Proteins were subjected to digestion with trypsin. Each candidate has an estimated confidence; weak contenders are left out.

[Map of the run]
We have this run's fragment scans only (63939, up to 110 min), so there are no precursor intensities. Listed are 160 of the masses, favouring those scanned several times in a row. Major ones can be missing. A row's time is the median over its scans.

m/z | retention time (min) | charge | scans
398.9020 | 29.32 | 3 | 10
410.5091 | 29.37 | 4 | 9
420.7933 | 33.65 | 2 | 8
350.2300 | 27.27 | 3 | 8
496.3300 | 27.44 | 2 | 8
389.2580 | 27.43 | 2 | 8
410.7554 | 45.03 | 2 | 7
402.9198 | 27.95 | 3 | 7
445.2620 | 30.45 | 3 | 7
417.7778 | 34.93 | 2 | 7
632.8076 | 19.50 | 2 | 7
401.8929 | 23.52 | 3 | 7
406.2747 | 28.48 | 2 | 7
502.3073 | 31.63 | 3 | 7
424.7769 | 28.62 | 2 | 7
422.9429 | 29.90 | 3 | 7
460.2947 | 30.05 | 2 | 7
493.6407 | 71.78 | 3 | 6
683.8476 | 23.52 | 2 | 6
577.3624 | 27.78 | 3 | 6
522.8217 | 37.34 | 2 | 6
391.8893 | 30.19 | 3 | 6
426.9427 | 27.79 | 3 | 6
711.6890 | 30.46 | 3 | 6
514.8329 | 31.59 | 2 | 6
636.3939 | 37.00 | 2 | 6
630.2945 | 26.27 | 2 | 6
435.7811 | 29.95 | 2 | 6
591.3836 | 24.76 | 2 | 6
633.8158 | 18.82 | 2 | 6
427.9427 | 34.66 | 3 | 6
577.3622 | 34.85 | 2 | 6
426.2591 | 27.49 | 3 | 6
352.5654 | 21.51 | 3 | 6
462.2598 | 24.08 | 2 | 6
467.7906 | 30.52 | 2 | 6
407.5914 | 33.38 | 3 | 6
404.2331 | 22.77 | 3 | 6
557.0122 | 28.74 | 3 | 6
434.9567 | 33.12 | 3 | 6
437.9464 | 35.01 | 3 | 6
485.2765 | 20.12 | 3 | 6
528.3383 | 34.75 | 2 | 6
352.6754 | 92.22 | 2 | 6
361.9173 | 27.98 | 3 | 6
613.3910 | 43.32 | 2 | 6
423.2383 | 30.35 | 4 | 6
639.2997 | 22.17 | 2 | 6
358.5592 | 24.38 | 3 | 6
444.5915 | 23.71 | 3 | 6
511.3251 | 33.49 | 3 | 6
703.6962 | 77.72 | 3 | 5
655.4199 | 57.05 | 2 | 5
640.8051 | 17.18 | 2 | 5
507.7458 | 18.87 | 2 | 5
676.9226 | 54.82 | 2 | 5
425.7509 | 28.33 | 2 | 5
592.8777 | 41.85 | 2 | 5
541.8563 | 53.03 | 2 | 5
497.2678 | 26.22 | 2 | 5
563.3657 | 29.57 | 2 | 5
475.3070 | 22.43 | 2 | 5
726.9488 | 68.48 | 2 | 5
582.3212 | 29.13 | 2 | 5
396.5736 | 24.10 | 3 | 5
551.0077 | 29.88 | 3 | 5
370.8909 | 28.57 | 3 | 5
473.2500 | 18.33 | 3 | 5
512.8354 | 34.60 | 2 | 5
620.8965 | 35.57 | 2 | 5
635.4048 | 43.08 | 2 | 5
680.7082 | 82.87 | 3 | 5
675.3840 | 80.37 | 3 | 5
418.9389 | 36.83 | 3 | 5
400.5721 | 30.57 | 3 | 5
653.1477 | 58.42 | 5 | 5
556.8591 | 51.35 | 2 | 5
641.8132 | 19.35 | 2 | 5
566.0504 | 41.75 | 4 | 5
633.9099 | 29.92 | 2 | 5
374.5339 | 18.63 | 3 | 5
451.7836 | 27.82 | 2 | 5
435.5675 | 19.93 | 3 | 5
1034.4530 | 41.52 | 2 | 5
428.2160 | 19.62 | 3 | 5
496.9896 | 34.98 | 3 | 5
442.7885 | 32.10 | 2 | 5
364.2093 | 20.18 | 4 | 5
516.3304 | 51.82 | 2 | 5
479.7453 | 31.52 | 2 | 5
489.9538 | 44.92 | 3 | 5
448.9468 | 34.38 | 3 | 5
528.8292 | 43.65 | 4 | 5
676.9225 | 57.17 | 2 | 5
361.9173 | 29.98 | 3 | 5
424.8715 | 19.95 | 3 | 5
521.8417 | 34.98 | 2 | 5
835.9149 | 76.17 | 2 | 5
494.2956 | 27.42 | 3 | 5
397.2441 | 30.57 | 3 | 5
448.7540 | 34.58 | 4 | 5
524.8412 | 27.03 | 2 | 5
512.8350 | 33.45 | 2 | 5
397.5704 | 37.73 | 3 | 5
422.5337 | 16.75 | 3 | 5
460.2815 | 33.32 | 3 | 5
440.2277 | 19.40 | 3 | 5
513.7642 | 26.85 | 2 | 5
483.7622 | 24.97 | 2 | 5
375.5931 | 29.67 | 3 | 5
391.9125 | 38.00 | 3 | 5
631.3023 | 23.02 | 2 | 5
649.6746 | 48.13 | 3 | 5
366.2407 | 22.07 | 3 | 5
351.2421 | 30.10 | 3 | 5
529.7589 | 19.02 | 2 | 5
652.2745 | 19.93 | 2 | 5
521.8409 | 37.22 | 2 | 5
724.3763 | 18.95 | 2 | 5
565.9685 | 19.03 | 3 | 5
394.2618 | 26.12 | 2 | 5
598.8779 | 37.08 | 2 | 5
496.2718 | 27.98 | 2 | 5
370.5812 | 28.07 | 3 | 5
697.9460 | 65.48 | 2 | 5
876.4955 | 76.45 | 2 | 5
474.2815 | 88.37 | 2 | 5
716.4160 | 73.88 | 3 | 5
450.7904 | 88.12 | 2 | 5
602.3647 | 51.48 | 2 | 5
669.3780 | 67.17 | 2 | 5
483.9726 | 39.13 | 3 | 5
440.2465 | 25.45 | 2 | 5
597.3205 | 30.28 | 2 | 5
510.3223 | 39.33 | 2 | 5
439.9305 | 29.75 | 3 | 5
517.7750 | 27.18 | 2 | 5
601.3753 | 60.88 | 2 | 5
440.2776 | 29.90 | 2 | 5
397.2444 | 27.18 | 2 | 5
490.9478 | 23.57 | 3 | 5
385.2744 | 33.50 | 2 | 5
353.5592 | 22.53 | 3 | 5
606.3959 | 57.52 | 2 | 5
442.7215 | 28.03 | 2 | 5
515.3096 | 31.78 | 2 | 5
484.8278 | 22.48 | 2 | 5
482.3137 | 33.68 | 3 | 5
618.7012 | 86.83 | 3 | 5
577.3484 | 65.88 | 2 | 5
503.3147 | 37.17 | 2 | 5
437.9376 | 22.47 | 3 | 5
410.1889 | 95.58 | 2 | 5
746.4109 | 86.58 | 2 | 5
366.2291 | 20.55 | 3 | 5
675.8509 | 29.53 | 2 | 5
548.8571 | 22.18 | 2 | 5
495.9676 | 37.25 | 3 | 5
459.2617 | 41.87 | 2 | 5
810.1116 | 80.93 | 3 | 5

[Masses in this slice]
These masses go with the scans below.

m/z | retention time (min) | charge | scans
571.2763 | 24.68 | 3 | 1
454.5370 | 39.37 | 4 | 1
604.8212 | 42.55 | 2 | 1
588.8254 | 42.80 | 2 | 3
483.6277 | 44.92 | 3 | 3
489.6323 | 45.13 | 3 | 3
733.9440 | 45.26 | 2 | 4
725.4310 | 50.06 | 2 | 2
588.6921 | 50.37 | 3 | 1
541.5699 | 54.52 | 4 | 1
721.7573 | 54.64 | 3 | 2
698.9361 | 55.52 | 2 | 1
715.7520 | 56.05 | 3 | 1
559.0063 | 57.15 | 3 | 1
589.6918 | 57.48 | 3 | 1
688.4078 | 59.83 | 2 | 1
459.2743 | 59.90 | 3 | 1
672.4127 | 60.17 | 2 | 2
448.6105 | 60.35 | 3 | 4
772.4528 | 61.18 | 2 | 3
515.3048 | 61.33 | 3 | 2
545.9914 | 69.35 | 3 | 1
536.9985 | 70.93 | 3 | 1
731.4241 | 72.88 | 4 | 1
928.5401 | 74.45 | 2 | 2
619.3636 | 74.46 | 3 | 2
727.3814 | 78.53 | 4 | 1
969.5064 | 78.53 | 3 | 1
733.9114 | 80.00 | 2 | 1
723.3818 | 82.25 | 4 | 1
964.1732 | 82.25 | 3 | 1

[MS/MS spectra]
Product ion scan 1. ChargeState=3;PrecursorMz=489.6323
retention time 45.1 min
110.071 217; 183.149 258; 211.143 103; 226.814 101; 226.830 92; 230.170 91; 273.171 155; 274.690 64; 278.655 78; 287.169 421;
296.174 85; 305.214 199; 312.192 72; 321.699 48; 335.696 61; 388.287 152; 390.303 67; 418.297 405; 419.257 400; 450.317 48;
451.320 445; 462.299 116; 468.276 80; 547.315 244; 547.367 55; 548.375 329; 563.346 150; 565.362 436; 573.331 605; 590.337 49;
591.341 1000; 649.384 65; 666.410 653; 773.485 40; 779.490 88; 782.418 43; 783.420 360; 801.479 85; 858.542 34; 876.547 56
Assigned peaks: 591.341 -> b3, 666.410 -> y3, 573.331 -> b3-H2O, 451.320 -> y1, 565.362 -> y2, 419.257 -> b1, 183.149 -> PI-CO internal, 305.214 -> tag ion, 563.346 -> a3, 462.299 -> a2, 211.143 -> PI internal, 779.490 -> y4, 801.479 -> b5, 312.192 -> TPI internal, 649.384 -> y3-NH3, 876.547 -> y5, 773.485 -> a5, 858.542 -> y5-H2O
Leading candidate: (+304.21)-NATPITNK(+304.21) [99%]

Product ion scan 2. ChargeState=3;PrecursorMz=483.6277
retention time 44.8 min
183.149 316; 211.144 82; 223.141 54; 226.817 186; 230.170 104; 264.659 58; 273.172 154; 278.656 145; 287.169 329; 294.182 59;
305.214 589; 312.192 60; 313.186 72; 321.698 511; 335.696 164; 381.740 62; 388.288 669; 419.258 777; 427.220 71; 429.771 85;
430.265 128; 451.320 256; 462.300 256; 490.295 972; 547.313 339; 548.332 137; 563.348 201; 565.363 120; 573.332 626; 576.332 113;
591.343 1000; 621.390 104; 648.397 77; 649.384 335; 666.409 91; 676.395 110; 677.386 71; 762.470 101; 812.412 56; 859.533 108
Compared with scan 1, this peptide measures about 18.01 Da lighter. Shared peaks include scan 1's b1, y1, y2 and y3. Shifted by that mass: that scan's b3 to 573.332.
Assigned peaks: 490.295 -> b2, 419.258 -> b1, 573.332 -> b3, 305.214 -> tag ion, 649.384 -> y3-NH3, 183.149 -> PI-CO internal, 462.300 -> a2, 451.320 -> y1, 548.332 -> y2-NH3, 430.265 -> y5-NH3++, 565.363 -> y2, 762.470 -> y4-NH3, 666.409 -> y3, 429.771 -> y5-H2O++, 211.144 -> PI internal, 648.397 -> y3-H2O, 381.740 -> y4-NH3++, 312.192 -> PIT internal, 294.182 -> T(-18.01)PI internal
Leading candidate: (+304.21)-NAT(-18.01)PITNK(+304.21) [65%]

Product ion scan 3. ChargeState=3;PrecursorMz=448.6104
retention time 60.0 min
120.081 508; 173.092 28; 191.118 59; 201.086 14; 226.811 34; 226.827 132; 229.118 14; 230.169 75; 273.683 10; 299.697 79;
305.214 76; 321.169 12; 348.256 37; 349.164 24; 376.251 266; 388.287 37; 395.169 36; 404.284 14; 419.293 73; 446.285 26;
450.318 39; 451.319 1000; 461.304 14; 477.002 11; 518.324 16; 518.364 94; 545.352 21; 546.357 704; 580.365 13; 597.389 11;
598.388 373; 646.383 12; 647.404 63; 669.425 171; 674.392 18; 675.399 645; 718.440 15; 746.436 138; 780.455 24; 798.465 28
Assigned peaks: 451.319 -> y1, 546.357 -> b3, 675.399 -> b4, 120.081 -> imm. F, 598.388 -> y2, 376.251 -> b1, 669.425 -> y3, 746.436 -> b5, 518.364 -> a3, 299.697 -> y2++, 305.214 -> tag ion, 419.293 -> a2, 647.404 -> a4, 348.256 -> a1, 798.465 -> y4, 173.092 -> EA-CO internal, 780.455 -> y4-H2O, 718.440 -> a5, 201.086 -> EA internal, 229.118 -> VE internal
Leading candidate: (+304.21)-AAVEAFK(+304.21) [98%]

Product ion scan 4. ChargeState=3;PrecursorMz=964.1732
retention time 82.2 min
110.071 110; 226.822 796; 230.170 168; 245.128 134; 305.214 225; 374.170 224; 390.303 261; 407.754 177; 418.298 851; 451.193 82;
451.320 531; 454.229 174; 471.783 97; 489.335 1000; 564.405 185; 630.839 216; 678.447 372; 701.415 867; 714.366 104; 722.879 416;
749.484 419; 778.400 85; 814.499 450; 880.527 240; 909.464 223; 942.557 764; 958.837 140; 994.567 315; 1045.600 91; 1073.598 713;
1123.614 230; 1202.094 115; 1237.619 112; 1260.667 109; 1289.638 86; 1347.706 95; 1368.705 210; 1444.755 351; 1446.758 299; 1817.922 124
Assigned peaks: 489.335 -> b2, 701.415 -> b4, 418.298 -> b1, 942.557 -> b6, 1073.598 -> b7, 451.320 -> y1, 814.499 -> b5, 749.484 -> y4, 722.879 -> y10++, 678.447 -> y3, 1444.755 -> y10, 994.567 -> y6, 1446.758 -> b10, 390.303 -> a1, 880.527 -> y5, 1123.614 -> y7, 305.214 -> tag ion, 374.170 -> PFE internal, 909.464 -> y13++, 630.839 -> y8++, 564.405 -> y2, 454.229 -> PDLQ internal, 245.128 -> PF internal, 1817.922 -> y13, 110.071 -> imm. H, 1260.667 -> y8, 714.366 -> y10-NH3++, 1347.706 -> y9, 1045.600 -> a7, 778.400 -> y11-H2O++, 451.193 -> EPSH internal
Leading candidate: (+304.21)-IAPDLQMPFEPSHENMANLK(+304.21) [99%]

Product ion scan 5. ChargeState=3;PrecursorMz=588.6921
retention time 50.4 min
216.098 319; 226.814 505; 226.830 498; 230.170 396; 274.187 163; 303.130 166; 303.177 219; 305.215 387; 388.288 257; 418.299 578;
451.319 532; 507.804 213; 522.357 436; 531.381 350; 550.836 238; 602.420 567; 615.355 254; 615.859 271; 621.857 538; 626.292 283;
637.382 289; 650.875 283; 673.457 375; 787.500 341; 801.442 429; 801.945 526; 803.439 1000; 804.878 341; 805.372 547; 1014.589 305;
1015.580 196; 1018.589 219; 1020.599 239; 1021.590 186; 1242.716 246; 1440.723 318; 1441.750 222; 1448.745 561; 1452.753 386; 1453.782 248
Assigned peaks: 621.857 -> b8++, 451.319 -> y1, 522.357 -> y2, 305.215 -> tag ion, 637.382 -> y3, 1242.716 -> b8, 507.804 -> b6++
Leading candidate: (+304.21)-RPTQLNLN(+0.98)AK(+304.21) [60%]

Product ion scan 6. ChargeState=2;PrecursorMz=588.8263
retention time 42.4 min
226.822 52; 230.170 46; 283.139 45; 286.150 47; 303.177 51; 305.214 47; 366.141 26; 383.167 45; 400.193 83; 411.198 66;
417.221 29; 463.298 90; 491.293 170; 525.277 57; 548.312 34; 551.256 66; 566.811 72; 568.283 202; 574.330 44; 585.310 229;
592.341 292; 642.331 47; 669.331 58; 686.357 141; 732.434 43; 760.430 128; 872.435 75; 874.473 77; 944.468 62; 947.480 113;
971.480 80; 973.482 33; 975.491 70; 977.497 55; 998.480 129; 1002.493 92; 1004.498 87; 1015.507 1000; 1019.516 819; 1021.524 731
Assigned peaks: 592.341 -> b2, 585.310 -> y5, 568.283 -> y5-NH3, 491.293 -> b1, 686.357 -> y6, 760.430 -> b4, 463.298 -> a1, 400.193 -> y3-NH3, 874.473 -> b5, 411.198 -> PANQ internal, 669.331 -> y6-NH3, 303.177 -> y2, 305.214 -> tag ion, 286.150 -> y2-NH3, 283.139 -> PAN internal, 574.330 -> b2-H2O, 732.434 -> a4, 417.221 -> y3
Leading candidate: (+304.21)-WTPANQR [98%]

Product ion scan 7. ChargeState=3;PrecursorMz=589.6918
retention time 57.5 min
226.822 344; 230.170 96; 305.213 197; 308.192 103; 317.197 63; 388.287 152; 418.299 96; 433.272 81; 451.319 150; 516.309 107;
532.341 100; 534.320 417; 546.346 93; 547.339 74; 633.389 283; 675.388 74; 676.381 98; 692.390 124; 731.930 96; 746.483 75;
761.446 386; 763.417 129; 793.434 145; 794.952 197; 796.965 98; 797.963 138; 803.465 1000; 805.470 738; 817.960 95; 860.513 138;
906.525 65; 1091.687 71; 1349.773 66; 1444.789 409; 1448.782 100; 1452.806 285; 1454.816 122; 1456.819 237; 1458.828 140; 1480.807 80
Assigned peaks: 305.213 -> tag ion, 763.417 -> b4, 676.381 -> b3, 796.965 -> b9++, 418.299 -> b1, 546.346 -> y7++, 746.483 -> y4-NH3, 547.339 -> b2, 675.388 -> y9++, 1091.687 -> y7, 1349.773 -> y9
Leading candidate: (+304.21)-LEESLQGVK(+304.21)R [90%]

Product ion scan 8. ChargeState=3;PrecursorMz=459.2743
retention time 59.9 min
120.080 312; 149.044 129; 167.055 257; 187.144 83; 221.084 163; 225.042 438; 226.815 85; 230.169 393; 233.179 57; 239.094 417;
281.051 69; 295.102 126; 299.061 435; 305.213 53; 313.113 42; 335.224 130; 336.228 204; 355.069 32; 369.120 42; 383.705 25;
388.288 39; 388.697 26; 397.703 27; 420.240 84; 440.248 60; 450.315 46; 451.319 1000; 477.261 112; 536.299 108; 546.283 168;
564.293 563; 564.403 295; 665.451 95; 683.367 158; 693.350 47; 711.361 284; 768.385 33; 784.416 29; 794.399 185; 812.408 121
Assigned peaks: 451.319 -> y1, 564.293 -> b3, 120.080 -> imm. F, 564.403 -> y2, 711.361 -> b4, 794.399 -> b5-H2O, 546.283 -> b3-H2O, 683.367 -> a4, 812.408 -> b5, 477.261 -> b2, 536.299 -> a3, 665.451 -> y3, 420.240 -> b1, 305.213 -> tag ion, 693.350 -> b4-H2O, 784.416 -> a5
Leading candidate: (+304.21)-DGSFTIK(+304.21) [85%] or (+304.21)-DGSFTLK(+304.21) [10%]

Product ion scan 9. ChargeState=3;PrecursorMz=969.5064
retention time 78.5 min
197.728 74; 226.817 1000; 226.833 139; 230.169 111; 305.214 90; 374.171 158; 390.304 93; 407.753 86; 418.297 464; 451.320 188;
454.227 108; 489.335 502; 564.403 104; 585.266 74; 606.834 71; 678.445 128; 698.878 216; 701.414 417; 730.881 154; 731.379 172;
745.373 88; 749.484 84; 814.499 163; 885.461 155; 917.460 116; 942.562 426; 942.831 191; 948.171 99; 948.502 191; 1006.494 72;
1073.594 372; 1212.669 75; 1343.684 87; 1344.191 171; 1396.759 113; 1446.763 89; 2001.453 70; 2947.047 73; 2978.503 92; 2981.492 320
Compared with scan 4, the neutral mass is about 16.00 Da heavier. Shared peaks include scan 4's b5, b6, b7, b10, y1, y2, y3 and y4. Moved by the same mass, divided by the ion's charge: that scan's y10++ to 730.881, y13++ to 917.460.
Assigned peaks: 489.335 -> b2, 418.297 -> b1, 942.562 -> b6, 701.414 -> b4, 1073.594 -> b7, 698.878 -> y10-CH4SO++, 948.502 -> p-CH4SO+++ M+1, 451.320 -> y1, 731.379 -> y10++ M+1, 814.499 -> b5, 374.171 -> PFE internal, 885.461 -> y13-CH4SO++, 730.881 -> y10++, 678.445 -> y3, 917.460 -> y13++, 454.227 -> PDLQ internal, 564.403 -> y2, 948.171 -> p-CH4SO+++, 390.304 -> a1, 305.214 -> tag ion, 1446.763 -> b10, 749.484 -> y4, 1212.669 -> y8-CH4SO, 585.266 -> PDLQM internal
Leading candidate: (+304.21)-IAPDLQMPFEPSHENM(+15.99)ANLK(+304.21) [99%]

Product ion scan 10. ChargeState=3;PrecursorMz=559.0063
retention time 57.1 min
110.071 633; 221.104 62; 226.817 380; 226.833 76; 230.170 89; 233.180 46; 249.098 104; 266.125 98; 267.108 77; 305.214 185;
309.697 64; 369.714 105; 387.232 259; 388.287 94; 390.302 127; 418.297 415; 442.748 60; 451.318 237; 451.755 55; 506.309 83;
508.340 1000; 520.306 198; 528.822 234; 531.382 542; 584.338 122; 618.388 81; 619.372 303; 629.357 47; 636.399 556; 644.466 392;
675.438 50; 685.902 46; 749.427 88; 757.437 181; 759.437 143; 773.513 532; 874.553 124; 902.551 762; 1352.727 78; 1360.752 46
Assigned peaks: 508.340 -> y2, 902.551 -> b5, 110.071 -> imm. H, 636.399 -> y3, 531.382 -> b2, 773.513 -> b4, 418.297 -> b1, 644.466 -> b3, 619.372 -> y3-NH3, 387.232 -> y4++, 451.318 -> y1, 520.306 -> b6++, 305.214 -> tag ion, 390.302 -> a1, 874.553 -> a5, 584.338 -> b7++, 249.098 -> EH-H2O internal, 266.125 -> HQ internal, 618.388 -> y3-H2O, 267.108 -> EH internal, 442.748 -> y5-H2O++, 451.755 -> y5++, 629.357 -> y8++
Leading candidate: (+304.21)-ILLEEHQGK(+304.21) [99%]

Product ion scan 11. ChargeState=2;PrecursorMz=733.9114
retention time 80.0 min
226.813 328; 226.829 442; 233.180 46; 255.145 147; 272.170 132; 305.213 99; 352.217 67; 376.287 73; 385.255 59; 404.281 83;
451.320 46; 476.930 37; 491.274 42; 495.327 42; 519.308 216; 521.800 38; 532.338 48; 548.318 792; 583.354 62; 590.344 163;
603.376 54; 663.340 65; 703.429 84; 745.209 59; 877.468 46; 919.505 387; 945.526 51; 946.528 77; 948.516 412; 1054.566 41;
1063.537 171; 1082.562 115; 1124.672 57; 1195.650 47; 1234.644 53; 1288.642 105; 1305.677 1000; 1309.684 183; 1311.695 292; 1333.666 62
Assigned peaks: 548.318 -> y4, 948.516 -> y8, 919.505 -> b6, 519.308 -> b2, 1063.537 -> y9, 590.344 -> b3, 255.145 -> y2-NH3, 272.170 -> y2, 1082.562 -> b7, 305.213 -> tag ion, 703.429 -> b4, 404.281 -> b1, 376.287 -> a1, 663.340 -> y5, 385.255 -> y3, 1195.650 -> b8, 877.468 -> y7, 1054.566 -> a7
Leading candidate: (+304.21)-VDAITDYLPR [99%]

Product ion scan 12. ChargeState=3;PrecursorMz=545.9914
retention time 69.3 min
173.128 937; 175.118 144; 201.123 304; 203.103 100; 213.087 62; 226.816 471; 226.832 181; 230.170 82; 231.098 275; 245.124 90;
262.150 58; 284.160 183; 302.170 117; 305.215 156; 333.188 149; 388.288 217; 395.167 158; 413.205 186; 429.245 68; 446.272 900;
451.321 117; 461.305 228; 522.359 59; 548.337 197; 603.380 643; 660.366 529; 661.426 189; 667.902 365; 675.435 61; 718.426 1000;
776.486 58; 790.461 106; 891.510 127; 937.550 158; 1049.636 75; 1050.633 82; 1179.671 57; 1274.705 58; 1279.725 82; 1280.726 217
Assigned peaks: 718.426 -> y10++, 173.128 -> a2, 446.272 -> y4, 603.380 -> y8++, 660.366 -> y6, 667.902 -> y9++, 201.123 -> b2, 231.098 -> TE internal, 548.337 -> K(+304.21)D internal, 413.205 -> b4-H2O, 284.160 -> b3-H2O, 305.215 -> tag ion, 333.188 -> y3, 175.118 -> y1, 302.170 -> b3, 790.461 -> EIK(+304.21)D internal, 203.103 -> TE-CO internal, 245.124 -> y2-NH3, 429.245 -> y4-NH3, 213.087 -> TE-H2O internal, 675.435 -> EIK(+304.21) internal, 262.150 -> y2, 776.486 -> TEIK(+304.21) internal
Leading candidate: SLTEIK(+304.21)DVLASR [99%]

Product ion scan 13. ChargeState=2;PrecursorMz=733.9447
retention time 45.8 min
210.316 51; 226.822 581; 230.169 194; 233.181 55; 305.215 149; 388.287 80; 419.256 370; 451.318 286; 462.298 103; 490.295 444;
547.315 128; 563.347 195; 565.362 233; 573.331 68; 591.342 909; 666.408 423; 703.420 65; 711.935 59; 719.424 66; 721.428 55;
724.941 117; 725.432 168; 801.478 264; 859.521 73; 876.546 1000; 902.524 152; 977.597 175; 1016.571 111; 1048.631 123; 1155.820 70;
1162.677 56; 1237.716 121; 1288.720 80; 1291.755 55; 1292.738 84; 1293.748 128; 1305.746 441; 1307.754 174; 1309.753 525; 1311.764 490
Same neutral mass as scan 1, in a different charge state. The peaks in common include that scan's b1, b3, b5, y1, y2, y3 and y5.
Assigned peaks: 876.546 -> y5, 591.342 -> b3, 490.295 -> b2, 666.408 -> y3, 419.256 -> b1, 451.318 -> y1, 801.478 -> b5, 565.362 -> y2, 563.347 -> a3, 977.597 -> y6, 725.432 -> p-NH3++, 902.524 -> b6, 305.215 -> tag ion, 1048.631 -> y7, 724.941 -> p-H2O++, 1016.571 -> b7, 462.298 -> a2, 859.521 -> y5-NH3, 573.331 -> b3-H2O
Leading candidate: (+304.21)-NATPITNK(+304.21) [99%]

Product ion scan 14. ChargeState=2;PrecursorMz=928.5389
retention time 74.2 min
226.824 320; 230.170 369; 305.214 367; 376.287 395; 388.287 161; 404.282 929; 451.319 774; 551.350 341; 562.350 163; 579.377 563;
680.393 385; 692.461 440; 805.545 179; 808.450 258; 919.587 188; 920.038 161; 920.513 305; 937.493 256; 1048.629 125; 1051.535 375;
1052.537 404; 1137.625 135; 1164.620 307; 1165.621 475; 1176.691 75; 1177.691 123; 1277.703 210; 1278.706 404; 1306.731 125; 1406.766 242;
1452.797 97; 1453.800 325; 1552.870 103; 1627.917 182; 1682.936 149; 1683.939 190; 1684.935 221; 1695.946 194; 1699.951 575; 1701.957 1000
Assigned peaks: 404.282 -> b1, 451.319 -> y1, 579.377 -> y2, 692.461 -> y3, 1052.537 -> b6 M+1, 376.287 -> a1, 680.393 -> b3, 1051.535 -> b6, 305.214 -> tag ion, 551.350 -> b2, 1164.620 -> b7, 808.450 -> b4, 937.493 -> b5, 1277.703 -> b8, 919.587 -> y5, 805.545 -> y4, 562.350 -> y2-NH3, 1048.629 -> y6, 1452.797 -> y9, 1176.691 -> y7
Leading candidate: (+304.21)-VFEQENLLQK(+304.21) [99%]

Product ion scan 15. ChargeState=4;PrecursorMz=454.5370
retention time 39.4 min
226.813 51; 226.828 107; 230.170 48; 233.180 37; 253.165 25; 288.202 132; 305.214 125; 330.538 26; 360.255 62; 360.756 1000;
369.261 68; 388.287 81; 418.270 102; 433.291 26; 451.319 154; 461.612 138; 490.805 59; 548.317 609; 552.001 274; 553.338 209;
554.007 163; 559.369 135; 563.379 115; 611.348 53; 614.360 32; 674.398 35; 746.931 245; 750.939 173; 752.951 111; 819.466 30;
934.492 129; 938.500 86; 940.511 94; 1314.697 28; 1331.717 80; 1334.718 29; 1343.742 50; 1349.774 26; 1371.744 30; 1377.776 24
Assigned peaks: 360.756 -> y3++, 548.317 -> b4++, 451.319 -> y1, 305.214 -> tag ion, 418.270 -> y4++, 369.261 -> b1++, 490.805 -> b3++, 674.398 -> b6-NH3++, 433.291 -> b2++
Leading candidate: (+304.21)-K(+304.21)QDDLRK(+304.21) [98%]

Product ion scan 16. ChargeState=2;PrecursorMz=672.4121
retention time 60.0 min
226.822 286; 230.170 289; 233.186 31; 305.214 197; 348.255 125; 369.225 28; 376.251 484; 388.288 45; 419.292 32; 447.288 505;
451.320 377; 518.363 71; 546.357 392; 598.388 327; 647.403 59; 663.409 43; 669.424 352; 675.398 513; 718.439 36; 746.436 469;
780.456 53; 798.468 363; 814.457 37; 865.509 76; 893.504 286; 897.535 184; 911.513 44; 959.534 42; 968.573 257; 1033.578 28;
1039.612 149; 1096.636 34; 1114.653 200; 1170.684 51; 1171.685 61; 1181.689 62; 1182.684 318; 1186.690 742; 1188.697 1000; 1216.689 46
The same neutral mass as scan 3, in a different charge state and at about the same time. The peaks in common include that scan's b1, b3, b4, b5, y1, y2, y3 and y4.
Assigned peaks: 675.398 -> b4, 447.288 -> b2, 376.251 -> b1, 746.436 -> b5, 546.357 -> b3, 451.320 -> y1, 798.468 -> y4, 669.424 -> y3, 598.388 -> y2, 893.504 -> b6, 968.573 -> y6, 305.214 -> tag ion, 897.535 -> y5, 348.255 -> a1, 865.509 -> a6, 518.363 -> a3, 647.403 -> a4, 780.456 -> y4-H2O, 663.409 -> p-H2O++, 718.439 -> a5, 419.292 -> a2
Leading candidate: (+304.21)-AAVEAFK(+304.21) [99%]

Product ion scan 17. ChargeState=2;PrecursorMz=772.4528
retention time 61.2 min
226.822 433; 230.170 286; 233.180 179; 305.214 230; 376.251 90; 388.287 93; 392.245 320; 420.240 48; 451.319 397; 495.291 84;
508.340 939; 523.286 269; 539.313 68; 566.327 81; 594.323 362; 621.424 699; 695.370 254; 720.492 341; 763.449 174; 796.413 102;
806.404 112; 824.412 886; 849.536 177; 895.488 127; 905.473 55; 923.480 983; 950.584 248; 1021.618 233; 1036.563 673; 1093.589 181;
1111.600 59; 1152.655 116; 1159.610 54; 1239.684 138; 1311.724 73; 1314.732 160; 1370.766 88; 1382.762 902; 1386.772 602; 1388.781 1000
Assigned peaks: 923.480 -> b6, 508.340 -> y2, 824.412 -> b5, 621.424 -> y3, 1036.563 -> b7, 451.319 -> y1, 594.323 -> b3, 720.492 -> y4, 392.245 -> b1, 523.286 -> b2, 695.370 -> b4, 950.584 -> y6, 1021.618 -> y7, 305.214 -> tag ion, 1093.589 -> b8, 849.536 -> y5, 763.449 -> p-H2O++, 895.488 -> a6, 1152.655 -> y8, 806.404 -> b5-H2O, 796.413 -> a5, 495.291 -> a2, 566.327 -> a3, 905.473 -> b6-H2O
Leading candidate: (+304.21)-SMATEVIGK(+304.21) [99%]

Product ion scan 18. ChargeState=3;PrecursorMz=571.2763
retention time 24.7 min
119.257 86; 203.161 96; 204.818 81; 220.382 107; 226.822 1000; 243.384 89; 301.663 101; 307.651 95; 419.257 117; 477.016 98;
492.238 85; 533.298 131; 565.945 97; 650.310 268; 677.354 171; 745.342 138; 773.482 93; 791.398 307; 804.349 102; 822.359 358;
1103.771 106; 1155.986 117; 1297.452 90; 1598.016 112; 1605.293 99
Assigned peaks: 822.359 -> y8, 791.398 -> b5, 650.310 -> y6, 677.354 -> b4, 533.298 -> b2, 419.257 -> b1, 804.349 -> y8-H2O, 492.238 -> y4
Leading candidate: (+304.21)-NNSGNVGDGTTTDR [99%]

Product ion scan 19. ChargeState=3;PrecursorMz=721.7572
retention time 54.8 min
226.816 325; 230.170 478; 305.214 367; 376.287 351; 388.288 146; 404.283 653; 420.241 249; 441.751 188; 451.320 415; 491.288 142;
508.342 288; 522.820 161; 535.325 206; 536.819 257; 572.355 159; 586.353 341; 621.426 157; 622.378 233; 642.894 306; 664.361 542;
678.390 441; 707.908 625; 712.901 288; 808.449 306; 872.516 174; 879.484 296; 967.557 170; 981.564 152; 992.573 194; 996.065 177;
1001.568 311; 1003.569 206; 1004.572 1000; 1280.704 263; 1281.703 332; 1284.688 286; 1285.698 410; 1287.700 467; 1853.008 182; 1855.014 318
Assigned peaks: 451.320 -> y1, 305.214 -> tag ion, 586.353 -> b5++, 642.894 -> b6++, 808.449 -> y5, 879.484 -> y6, 536.819 -> b4++, 420.241 -> b1, 992.573 -> y7, 872.516 -> y11++
Leading candidate: (+304.21)-DGK(+304.21)YVLAGEGNK(+304.21) [98%]

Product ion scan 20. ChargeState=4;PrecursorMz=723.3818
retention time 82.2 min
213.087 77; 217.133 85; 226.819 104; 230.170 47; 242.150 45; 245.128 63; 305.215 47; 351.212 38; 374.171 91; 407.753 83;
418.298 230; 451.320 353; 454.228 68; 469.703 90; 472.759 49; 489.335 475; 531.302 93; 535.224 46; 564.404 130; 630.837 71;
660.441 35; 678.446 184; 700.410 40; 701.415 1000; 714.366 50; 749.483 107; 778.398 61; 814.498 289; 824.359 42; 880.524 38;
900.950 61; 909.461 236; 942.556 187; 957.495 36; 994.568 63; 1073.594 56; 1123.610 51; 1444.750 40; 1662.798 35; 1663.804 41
The same neutral mass as scan 4, in a different charge state and at about the same time. Recurring here: scan 4's y3, y4, y5, y6, y7, y8++, y10 and y13++.
Assigned peaks: 701.415 -> b4, 489.335 -> b2, 451.320 -> y1, 814.498 -> b5, 909.461 -> y13++, 418.298 -> b1, 942.556 -> b6, 678.446 -> y3, 564.404 -> y2, 749.483 -> y4, 374.171 -> PFE internal, 217.133 -> PF-CO internal, 213.087 -> PD internal, 630.837 -> y8++, 454.228 -> PDLQ internal, 245.128 -> PF internal, 994.568 -> y6, 778.398 -> y11-H2O++, 900.950 -> y13-NH3++, 1073.594 -> b7, 1123.610 -> y7, 714.366 -> y10-NH3++, 305.215 -> tag ion, 242.150 -> LQ internal, 1444.750 -> y10, 880.524 -> y5
Leading candidate: (+304.21)-IAPDLQMPFEPSHENMANLK(+304.21) [99%]

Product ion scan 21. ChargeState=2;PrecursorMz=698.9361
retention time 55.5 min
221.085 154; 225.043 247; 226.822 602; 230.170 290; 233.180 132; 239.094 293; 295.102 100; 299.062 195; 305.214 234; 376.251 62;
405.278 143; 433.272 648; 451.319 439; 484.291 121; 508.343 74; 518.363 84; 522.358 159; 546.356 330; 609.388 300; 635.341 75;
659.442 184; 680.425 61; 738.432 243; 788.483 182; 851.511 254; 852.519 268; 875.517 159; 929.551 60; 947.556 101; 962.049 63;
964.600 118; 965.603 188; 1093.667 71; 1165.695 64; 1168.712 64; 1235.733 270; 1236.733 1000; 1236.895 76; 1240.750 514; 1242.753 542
Assigned peaks: 433.272 -> b1, 451.319 -> y1, 546.356 -> b2, 609.388 -> y3, 852.519 -> y5 M+1, 851.511 -> y5, 738.432 -> y4, 305.214 -> tag ion, 659.442 -> b3, 788.483 -> b4, 875.517 -> b5, 522.358 -> y2, 405.278 -> a1, 964.600 -> y6, 518.363 -> a2
Leading candidate: (+304.21)-QILESAK(+304.21) [99%]

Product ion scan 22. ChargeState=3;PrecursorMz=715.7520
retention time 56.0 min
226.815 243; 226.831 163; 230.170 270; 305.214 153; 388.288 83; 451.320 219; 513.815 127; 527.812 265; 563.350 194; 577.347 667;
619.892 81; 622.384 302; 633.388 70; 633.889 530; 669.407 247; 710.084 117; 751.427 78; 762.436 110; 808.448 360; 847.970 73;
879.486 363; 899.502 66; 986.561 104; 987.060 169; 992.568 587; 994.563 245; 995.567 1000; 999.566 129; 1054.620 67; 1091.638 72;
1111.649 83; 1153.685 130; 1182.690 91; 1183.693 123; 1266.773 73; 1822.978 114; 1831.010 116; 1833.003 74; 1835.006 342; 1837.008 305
Compared with scan 19, this peptide measures about 18.02 Da lighter. Recurring here: scan 19's y1, y5, y6 and y7. Moved by the same mass, divided by the ion's charge: that scan's b4++ to 527.812, b5++ to 577.347, b6++ to 633.889.
Assigned peaks: 577.347 -> b5++, 992.568 -> y7, 633.889 -> b6++, 879.486 -> y6, 808.448 -> y5, 622.384 -> y3, 527.812 -> b4++, 669.407 -> b7++, 451.320 -> y1, 305.214 -> tag ion, 1153.685 -> b5, 710.084 -> p-NH3+++, 762.436 -> b9++, 751.427 -> y4, 847.970 -> b11++, 1266.773 -> b6, 1091.638 -> y8, 1054.620 -> b4
Leading candidate: (+304.21)-D(-18.01)GK(+304.21)YVLAGEGNK(+304.21) [85%]

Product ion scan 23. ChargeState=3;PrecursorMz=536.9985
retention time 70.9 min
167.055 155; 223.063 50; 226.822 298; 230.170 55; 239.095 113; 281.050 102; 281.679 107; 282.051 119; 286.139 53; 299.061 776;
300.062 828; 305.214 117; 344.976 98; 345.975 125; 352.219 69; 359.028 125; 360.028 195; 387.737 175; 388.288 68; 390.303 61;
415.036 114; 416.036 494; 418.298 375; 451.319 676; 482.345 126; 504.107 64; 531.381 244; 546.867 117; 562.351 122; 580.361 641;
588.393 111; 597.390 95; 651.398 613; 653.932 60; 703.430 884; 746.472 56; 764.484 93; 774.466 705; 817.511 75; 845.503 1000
Assigned peaks: 845.503 -> b6, 703.430 -> b4, 774.466 -> b5, 451.319 -> y1, 580.361 -> y2, 651.398 -> y3, 418.298 -> b1, 531.381 -> b2, 562.351 -> y2-H2O, 305.214 -> tag ion, 281.679 -> y2-H2O++, 764.484 -> y4, 817.511 -> y5-H2O, 390.303 -> a1, 746.472 -> y4-H2O, 286.139 -> IGD internal
Leading candidate: (+304.21)-LIGDAALAEK(+304.21) [99%]

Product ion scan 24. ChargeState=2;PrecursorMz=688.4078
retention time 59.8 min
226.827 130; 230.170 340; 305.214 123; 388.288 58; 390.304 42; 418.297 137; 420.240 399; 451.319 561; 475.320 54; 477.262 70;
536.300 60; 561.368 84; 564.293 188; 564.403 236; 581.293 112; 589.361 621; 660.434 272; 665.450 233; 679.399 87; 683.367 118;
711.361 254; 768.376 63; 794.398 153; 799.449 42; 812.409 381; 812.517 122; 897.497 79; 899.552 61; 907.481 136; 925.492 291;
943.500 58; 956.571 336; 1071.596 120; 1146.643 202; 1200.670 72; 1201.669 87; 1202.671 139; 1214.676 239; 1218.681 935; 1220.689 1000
Same neutral mass as scan 8, in a different charge state and at about the same time. Shared peaks include that scan's b1, b2, b3, b4, b5, y1, y2 and y3.
Assigned peaks: 451.319 -> y1, 420.240 -> b1, 812.409 -> b5, 956.571 -> y6, 925.492 -> b6, 711.361 -> b4, 564.403 -> y2, 665.450 -> y3, 564.293 -> b3, 794.398 -> b5-H2O, 907.481 -> b6-H2O, 305.214 -> tag ion, 812.517 -> y4, 683.367 -> a4, 679.399 -> p-H2O++, 897.497 -> a6, 477.262 -> b2, 899.552 -> y5, 536.300 -> a3
Leading candidate: (+304.21)-DGSFTIK(+304.21) [85%] or (+304.21)-DGSFTLK(+304.21) [10%]

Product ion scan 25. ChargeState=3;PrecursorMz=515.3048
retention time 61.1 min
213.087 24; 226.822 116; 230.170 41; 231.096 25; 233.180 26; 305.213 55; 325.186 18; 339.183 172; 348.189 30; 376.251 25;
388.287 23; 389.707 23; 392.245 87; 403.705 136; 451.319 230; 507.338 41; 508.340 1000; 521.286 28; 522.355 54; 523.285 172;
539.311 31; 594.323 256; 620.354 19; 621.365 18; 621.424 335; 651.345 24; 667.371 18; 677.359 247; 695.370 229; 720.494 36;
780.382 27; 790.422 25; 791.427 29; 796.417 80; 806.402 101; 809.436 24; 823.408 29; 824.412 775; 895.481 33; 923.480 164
The same neutral mass as scan 17, at another charge and at about the same time. The peaks in common include scan 17's b3, b4, b5, b6, y1, y2, y3 and y4.
Assigned peaks: 508.340 -> y2, 824.412 -> b5, 621.424 -> y3, 594.323 -> b3, 677.359 -> b4-H2O, 451.319 -> y1, 695.370 -> b4, 523.285 -> b2, 923.480 -> b6, 806.402 -> b5-H2O, 392.245 -> b1, 796.417 -> a5, 305.213 -> tag ion, 720.494 -> y4, 895.481 -> a6, 231.096 -> TE internal, 213.087 -> TE-H2O internal, 667.371 -> a4
Leading candidate: (+304.21)-SMATEVIGK(+304.21) [99%]

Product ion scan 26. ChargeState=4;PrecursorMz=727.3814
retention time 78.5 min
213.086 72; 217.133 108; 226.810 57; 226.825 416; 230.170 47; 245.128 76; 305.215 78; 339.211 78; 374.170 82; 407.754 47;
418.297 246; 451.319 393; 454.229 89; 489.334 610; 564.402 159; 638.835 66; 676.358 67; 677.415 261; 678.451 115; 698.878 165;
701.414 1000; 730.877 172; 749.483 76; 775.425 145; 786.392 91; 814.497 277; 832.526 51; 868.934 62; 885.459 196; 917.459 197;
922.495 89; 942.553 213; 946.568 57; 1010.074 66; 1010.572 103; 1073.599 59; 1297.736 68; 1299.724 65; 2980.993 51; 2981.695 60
The same neutral mass as scan 9, in a different charge state and at about the same time. Shared peaks include scan 9's b6, b7, y1, y2, y3, y4, y10++ and y13++.
Assigned peaks: 701.414 -> b4, 489.334 -> b2, 451.319 -> y1, 814.497 -> b5, 418.297 -> b1, 942.553 -> b6, 917.459 -> y13++, 885.459 -> y13-CH4SO++, 730.877 -> y10++, 698.878 -> y10-CH4SO++, 564.402 -> y2, 678.451 -> y3, 217.133 -> PF-CO internal, 786.392 -> y11-H2O++, 454.229 -> PDLQ internal, 374.170 -> PFE internal, 305.215 -> tag ion, 749.483 -> y4, 245.128 -> PF internal, 213.086 -> PD internal, 638.835 -> y8++, 868.934 -> y12++, 1073.599 -> b7, 946.568 -> y6-CH4SO, 832.526 -> y5-CH4SO
Leading candidate: (+304.21)-IAPDLQMPFEPSHENM(+15.99)ANLK(+304.21) [99%]

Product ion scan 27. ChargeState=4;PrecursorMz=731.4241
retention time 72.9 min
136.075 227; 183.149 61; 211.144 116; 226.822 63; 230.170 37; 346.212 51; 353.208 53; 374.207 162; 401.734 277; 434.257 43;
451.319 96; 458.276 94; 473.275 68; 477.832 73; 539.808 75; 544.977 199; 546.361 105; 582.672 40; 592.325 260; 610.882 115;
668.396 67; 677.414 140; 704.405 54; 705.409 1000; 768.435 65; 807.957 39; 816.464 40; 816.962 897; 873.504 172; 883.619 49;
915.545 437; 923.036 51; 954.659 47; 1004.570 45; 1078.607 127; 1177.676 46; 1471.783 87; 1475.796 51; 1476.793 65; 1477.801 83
Assigned peaks: 705.409 -> b4, 816.962 -> y9++, 915.545 -> b6, 592.325 -> b3, 136.075 -> imm. Y, 544.977 -> y9+++, 873.504 -> y10++, 374.207 -> PLY internal, 677.414 -> a4, 1078.607 -> b7, 211.144 -> IP internal, 610.882 -> y5++, 546.361 -> y4++, 451.319 -> y1, 477.832 -> y3++, 473.275 -> PLYV internal, 668.396 -> y6++, 768.435 -> y8++, 183.149 -> IP-CO internal, 923.036 -> y11++, 883.619 -> y2, 954.659 -> y3, 1177.676 -> b8, 1004.570 -> y12++, 434.257 -> b1, 582.672 -> y10+++, 807.957 -> y9-H2O++
Leading candidate: (+304.21)-ETGIPLYVLPAEDEHAK(+304.21)K(+304.21) [99%]

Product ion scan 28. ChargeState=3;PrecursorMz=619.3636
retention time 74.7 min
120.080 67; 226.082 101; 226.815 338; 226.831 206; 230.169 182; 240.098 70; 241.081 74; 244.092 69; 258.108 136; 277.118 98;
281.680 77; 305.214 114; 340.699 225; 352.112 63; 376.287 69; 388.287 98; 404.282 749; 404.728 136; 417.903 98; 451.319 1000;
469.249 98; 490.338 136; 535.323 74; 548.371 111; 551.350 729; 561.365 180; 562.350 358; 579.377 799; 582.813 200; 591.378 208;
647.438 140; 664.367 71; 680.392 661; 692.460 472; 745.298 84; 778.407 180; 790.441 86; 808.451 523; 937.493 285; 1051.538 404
Same neutral mass as scan 14, in a different charge state and at about the same time. Shared peaks include that scan's b2, b3, b4, b5, b6, y1, y2 and y3.
Assigned peaks: 451.319 -> y1, 579.377 -> y2, 404.282 -> b1, 551.350 -> b2, 680.392 -> b3, 808.451 -> b4, 692.460 -> y3, 1051.538 -> b6, 562.350 -> y2-NH3, 937.493 -> b5, 561.365 -> y2-H2O, 258.108 -> EQ internal, 305.214 -> tag ion, 226.082 -> EN-H2O internal, 277.118 -> FE internal, 790.441 -> b4-H2O, 281.680 -> y2-NH3++, 240.098 -> EQ-H2O internal, 244.092 -> EN internal, 376.287 -> a1, 120.080 -> imm. F
Leading candidate: (+304.21)-VFEQENLLQK(+304.21) [99%]

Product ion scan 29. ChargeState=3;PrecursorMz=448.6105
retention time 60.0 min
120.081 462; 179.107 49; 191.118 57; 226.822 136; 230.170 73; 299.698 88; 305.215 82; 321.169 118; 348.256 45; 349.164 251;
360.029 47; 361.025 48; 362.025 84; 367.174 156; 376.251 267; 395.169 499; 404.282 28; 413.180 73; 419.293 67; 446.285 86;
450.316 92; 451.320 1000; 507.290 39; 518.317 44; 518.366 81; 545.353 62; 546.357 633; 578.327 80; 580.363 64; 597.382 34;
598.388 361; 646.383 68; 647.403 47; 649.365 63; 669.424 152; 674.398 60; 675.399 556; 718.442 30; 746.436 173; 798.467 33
Same neutral mass as scan 16, at another charge and at about the same time. Recurring here: that scan's b1, b3, b4, b5, y1, y2, y3 and y4.
Assigned peaks: 451.320 -> y1, 546.357 -> b3, 675.399 -> b4, 120.081 -> imm. F, 598.388 -> y2, 376.251 -> b1, 746.436 -> b5, 669.424 -> y3, 299.698 -> y2++, 305.215 -> tag ion, 518.366 -> a3, 419.293 -> a2, 647.403 -> a4, 348.256 -> a1, 798.467 -> y4, 718.442 -> a5
Leading candidate: (+304.21)-AAVEAFK(+304.21) [99%]

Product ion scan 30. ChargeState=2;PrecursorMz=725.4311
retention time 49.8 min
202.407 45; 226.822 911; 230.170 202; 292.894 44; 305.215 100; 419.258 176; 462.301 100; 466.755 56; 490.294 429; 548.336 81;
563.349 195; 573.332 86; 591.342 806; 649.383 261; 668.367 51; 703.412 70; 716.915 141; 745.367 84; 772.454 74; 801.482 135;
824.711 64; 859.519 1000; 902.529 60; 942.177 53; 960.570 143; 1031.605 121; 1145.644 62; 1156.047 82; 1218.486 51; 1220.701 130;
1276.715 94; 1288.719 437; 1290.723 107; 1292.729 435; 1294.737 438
Against scan 13, this peptide measures about 17.03 Da lighter. The peaks in common include that scan's b1, b2, b3, b5 and b6. Moved by the same mass: that scan's y2 to 548.336, y3 to 649.383, y5 to 859.519, y6 to 960.570, y7 to 1031.605.
Assigned peaks: 859.519 -> y5, 591.342 -> b3, 490.294 -> b2, 649.383 -> y3, 563.349 -> a3, 419.258 -> b1, 960.570 -> y6, 716.915 -> p-NH3++, 801.482 -> b5, 1031.605 -> y7, 305.215 -> tag ion, 462.301 -> a2, 573.332 -> b3-H2O, 548.336 -> y2, 902.529 -> b6
Leading candidate: (+304.21)-NATPITN(-17.03)K(+304.21) [90%]

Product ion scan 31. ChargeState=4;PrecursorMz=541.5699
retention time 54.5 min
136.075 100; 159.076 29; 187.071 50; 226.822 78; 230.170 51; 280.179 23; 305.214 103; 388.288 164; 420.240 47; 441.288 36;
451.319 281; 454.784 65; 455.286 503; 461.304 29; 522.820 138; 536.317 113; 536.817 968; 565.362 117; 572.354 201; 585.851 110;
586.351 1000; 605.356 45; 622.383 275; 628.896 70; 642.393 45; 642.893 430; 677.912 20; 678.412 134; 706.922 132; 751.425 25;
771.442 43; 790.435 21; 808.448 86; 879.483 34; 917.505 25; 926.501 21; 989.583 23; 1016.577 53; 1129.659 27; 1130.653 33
The same neutral mass as scan 19, at another charge and at about the same time. The peaks in common include scan 19's b1, b4++, b5++, b6++, y1, y5 and y6.
Assigned peaks: 586.351 -> b5++, 536.817 -> b4++, 455.286 -> b3++, 642.893 -> b6++, 451.319 -> y1, 622.383 -> y3, 678.412 -> b7++, 706.922 -> b8++, 565.362 -> y2, 305.214 -> tag ion, 136.075 -> imm. Y, 808.448 -> y5, 187.071 -> GE internal, 420.240 -> b1, 605.356 -> y3-NH3, 771.442 -> b9++, 879.483 -> y6, 159.076 -> GE-CO internal, 751.425 -> y4, 790.435 -> y5-H2O
Leading candidate: (+304.21)-DGK(+304.21)YVLAGEGNK(+304.21) [99%]

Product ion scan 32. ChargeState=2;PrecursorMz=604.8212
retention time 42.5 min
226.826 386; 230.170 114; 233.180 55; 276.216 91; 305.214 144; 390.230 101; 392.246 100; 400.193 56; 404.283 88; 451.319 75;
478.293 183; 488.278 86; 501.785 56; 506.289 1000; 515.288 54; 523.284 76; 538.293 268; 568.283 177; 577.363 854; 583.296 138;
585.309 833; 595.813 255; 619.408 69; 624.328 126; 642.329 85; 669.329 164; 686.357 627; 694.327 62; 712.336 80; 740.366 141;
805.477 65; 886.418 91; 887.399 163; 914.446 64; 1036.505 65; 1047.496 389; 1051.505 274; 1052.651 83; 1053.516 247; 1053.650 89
Assigned peaks: -
Leading candidate: unassigned

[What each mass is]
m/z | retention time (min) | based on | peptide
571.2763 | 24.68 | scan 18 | (+304.21)-NNSGNVGDGTTTDR
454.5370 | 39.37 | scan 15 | (+304.21)-K(+304.21)QDDLRK(+304.21)
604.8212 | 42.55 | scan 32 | unlabelled
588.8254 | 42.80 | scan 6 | (+304.21)-WTPANQR
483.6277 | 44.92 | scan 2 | (+304.21)-NAT(-18.01)PITNK(+304.21) (uncertain)
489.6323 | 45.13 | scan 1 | (+304.21)-NATPITNK(+304.21)
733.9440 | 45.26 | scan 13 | (+304.21)-NATPITNK(+304.21)
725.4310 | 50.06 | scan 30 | (+304.21)-NATPITN(-17.03)K(+304.21)
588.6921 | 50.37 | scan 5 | (+304.21)-RPTQLNLN(+0.98)AK(+304.21) (uncertain)
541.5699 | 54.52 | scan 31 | (+304.21)-DGK(+304.21)YVLAGEGNK(+304.21)
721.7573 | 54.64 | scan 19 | (+304.21)-DGK(+304.21)YVLAGEGNK(+304.21)
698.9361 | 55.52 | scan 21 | (+304.21)-QILESAK(+304.21)
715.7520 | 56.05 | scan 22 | (+304.21)-D(-18.01)GK(+304.21)YVLAGEGNK(+304.21)
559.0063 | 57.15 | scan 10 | (+304.21)-ILLEEHQGK(+304.21)
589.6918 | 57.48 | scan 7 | (+304.21)-LEESLQGVK(+304.21)R
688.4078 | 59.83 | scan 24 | (+304.21)-DGSFTIK(+304.21)
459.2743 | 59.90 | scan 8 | (+304.21)-DGSFTIK(+304.21)
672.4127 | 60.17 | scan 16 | (+304.21)-AAVEAFK(+304.21)
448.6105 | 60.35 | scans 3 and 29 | (+304.21)-AAVEAFK(+304.21)
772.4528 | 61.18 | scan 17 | (+304.21)-SMATEVIGK(+304.21)
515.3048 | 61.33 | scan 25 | (+304.21)-SMATEVIGK(+304.21)
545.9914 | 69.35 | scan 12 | SLTEIK(+304.21)DVLASR
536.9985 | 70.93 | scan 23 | (+304.21)-LIGDAALAEK(+304.21)
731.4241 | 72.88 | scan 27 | (+304.21)-ETGIPLYVLPAEDEHAK(+304.21)K(+304.21)
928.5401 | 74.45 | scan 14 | (+304.21)-VFEQENLLQK(+304.21)
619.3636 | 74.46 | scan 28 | (+304.21)-VFEQENLLQK(+304.21)
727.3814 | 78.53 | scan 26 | (+304.21)-IAPDLQMPFEPSHENM(+15.99)ANLK(+304.21)
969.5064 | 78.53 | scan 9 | (+304.21)-IAPDLQMPFEPSHENM(+15.99)ANLK(+304.21)
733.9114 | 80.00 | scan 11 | (+304.21)-VDAITDYLPR
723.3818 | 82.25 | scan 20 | (+304.21)-IAPDLQMPFEPSHENMANLK(+304.21)
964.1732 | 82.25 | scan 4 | (+304.21)-IAPDLQMPFEPSHENMANLK(+304.21)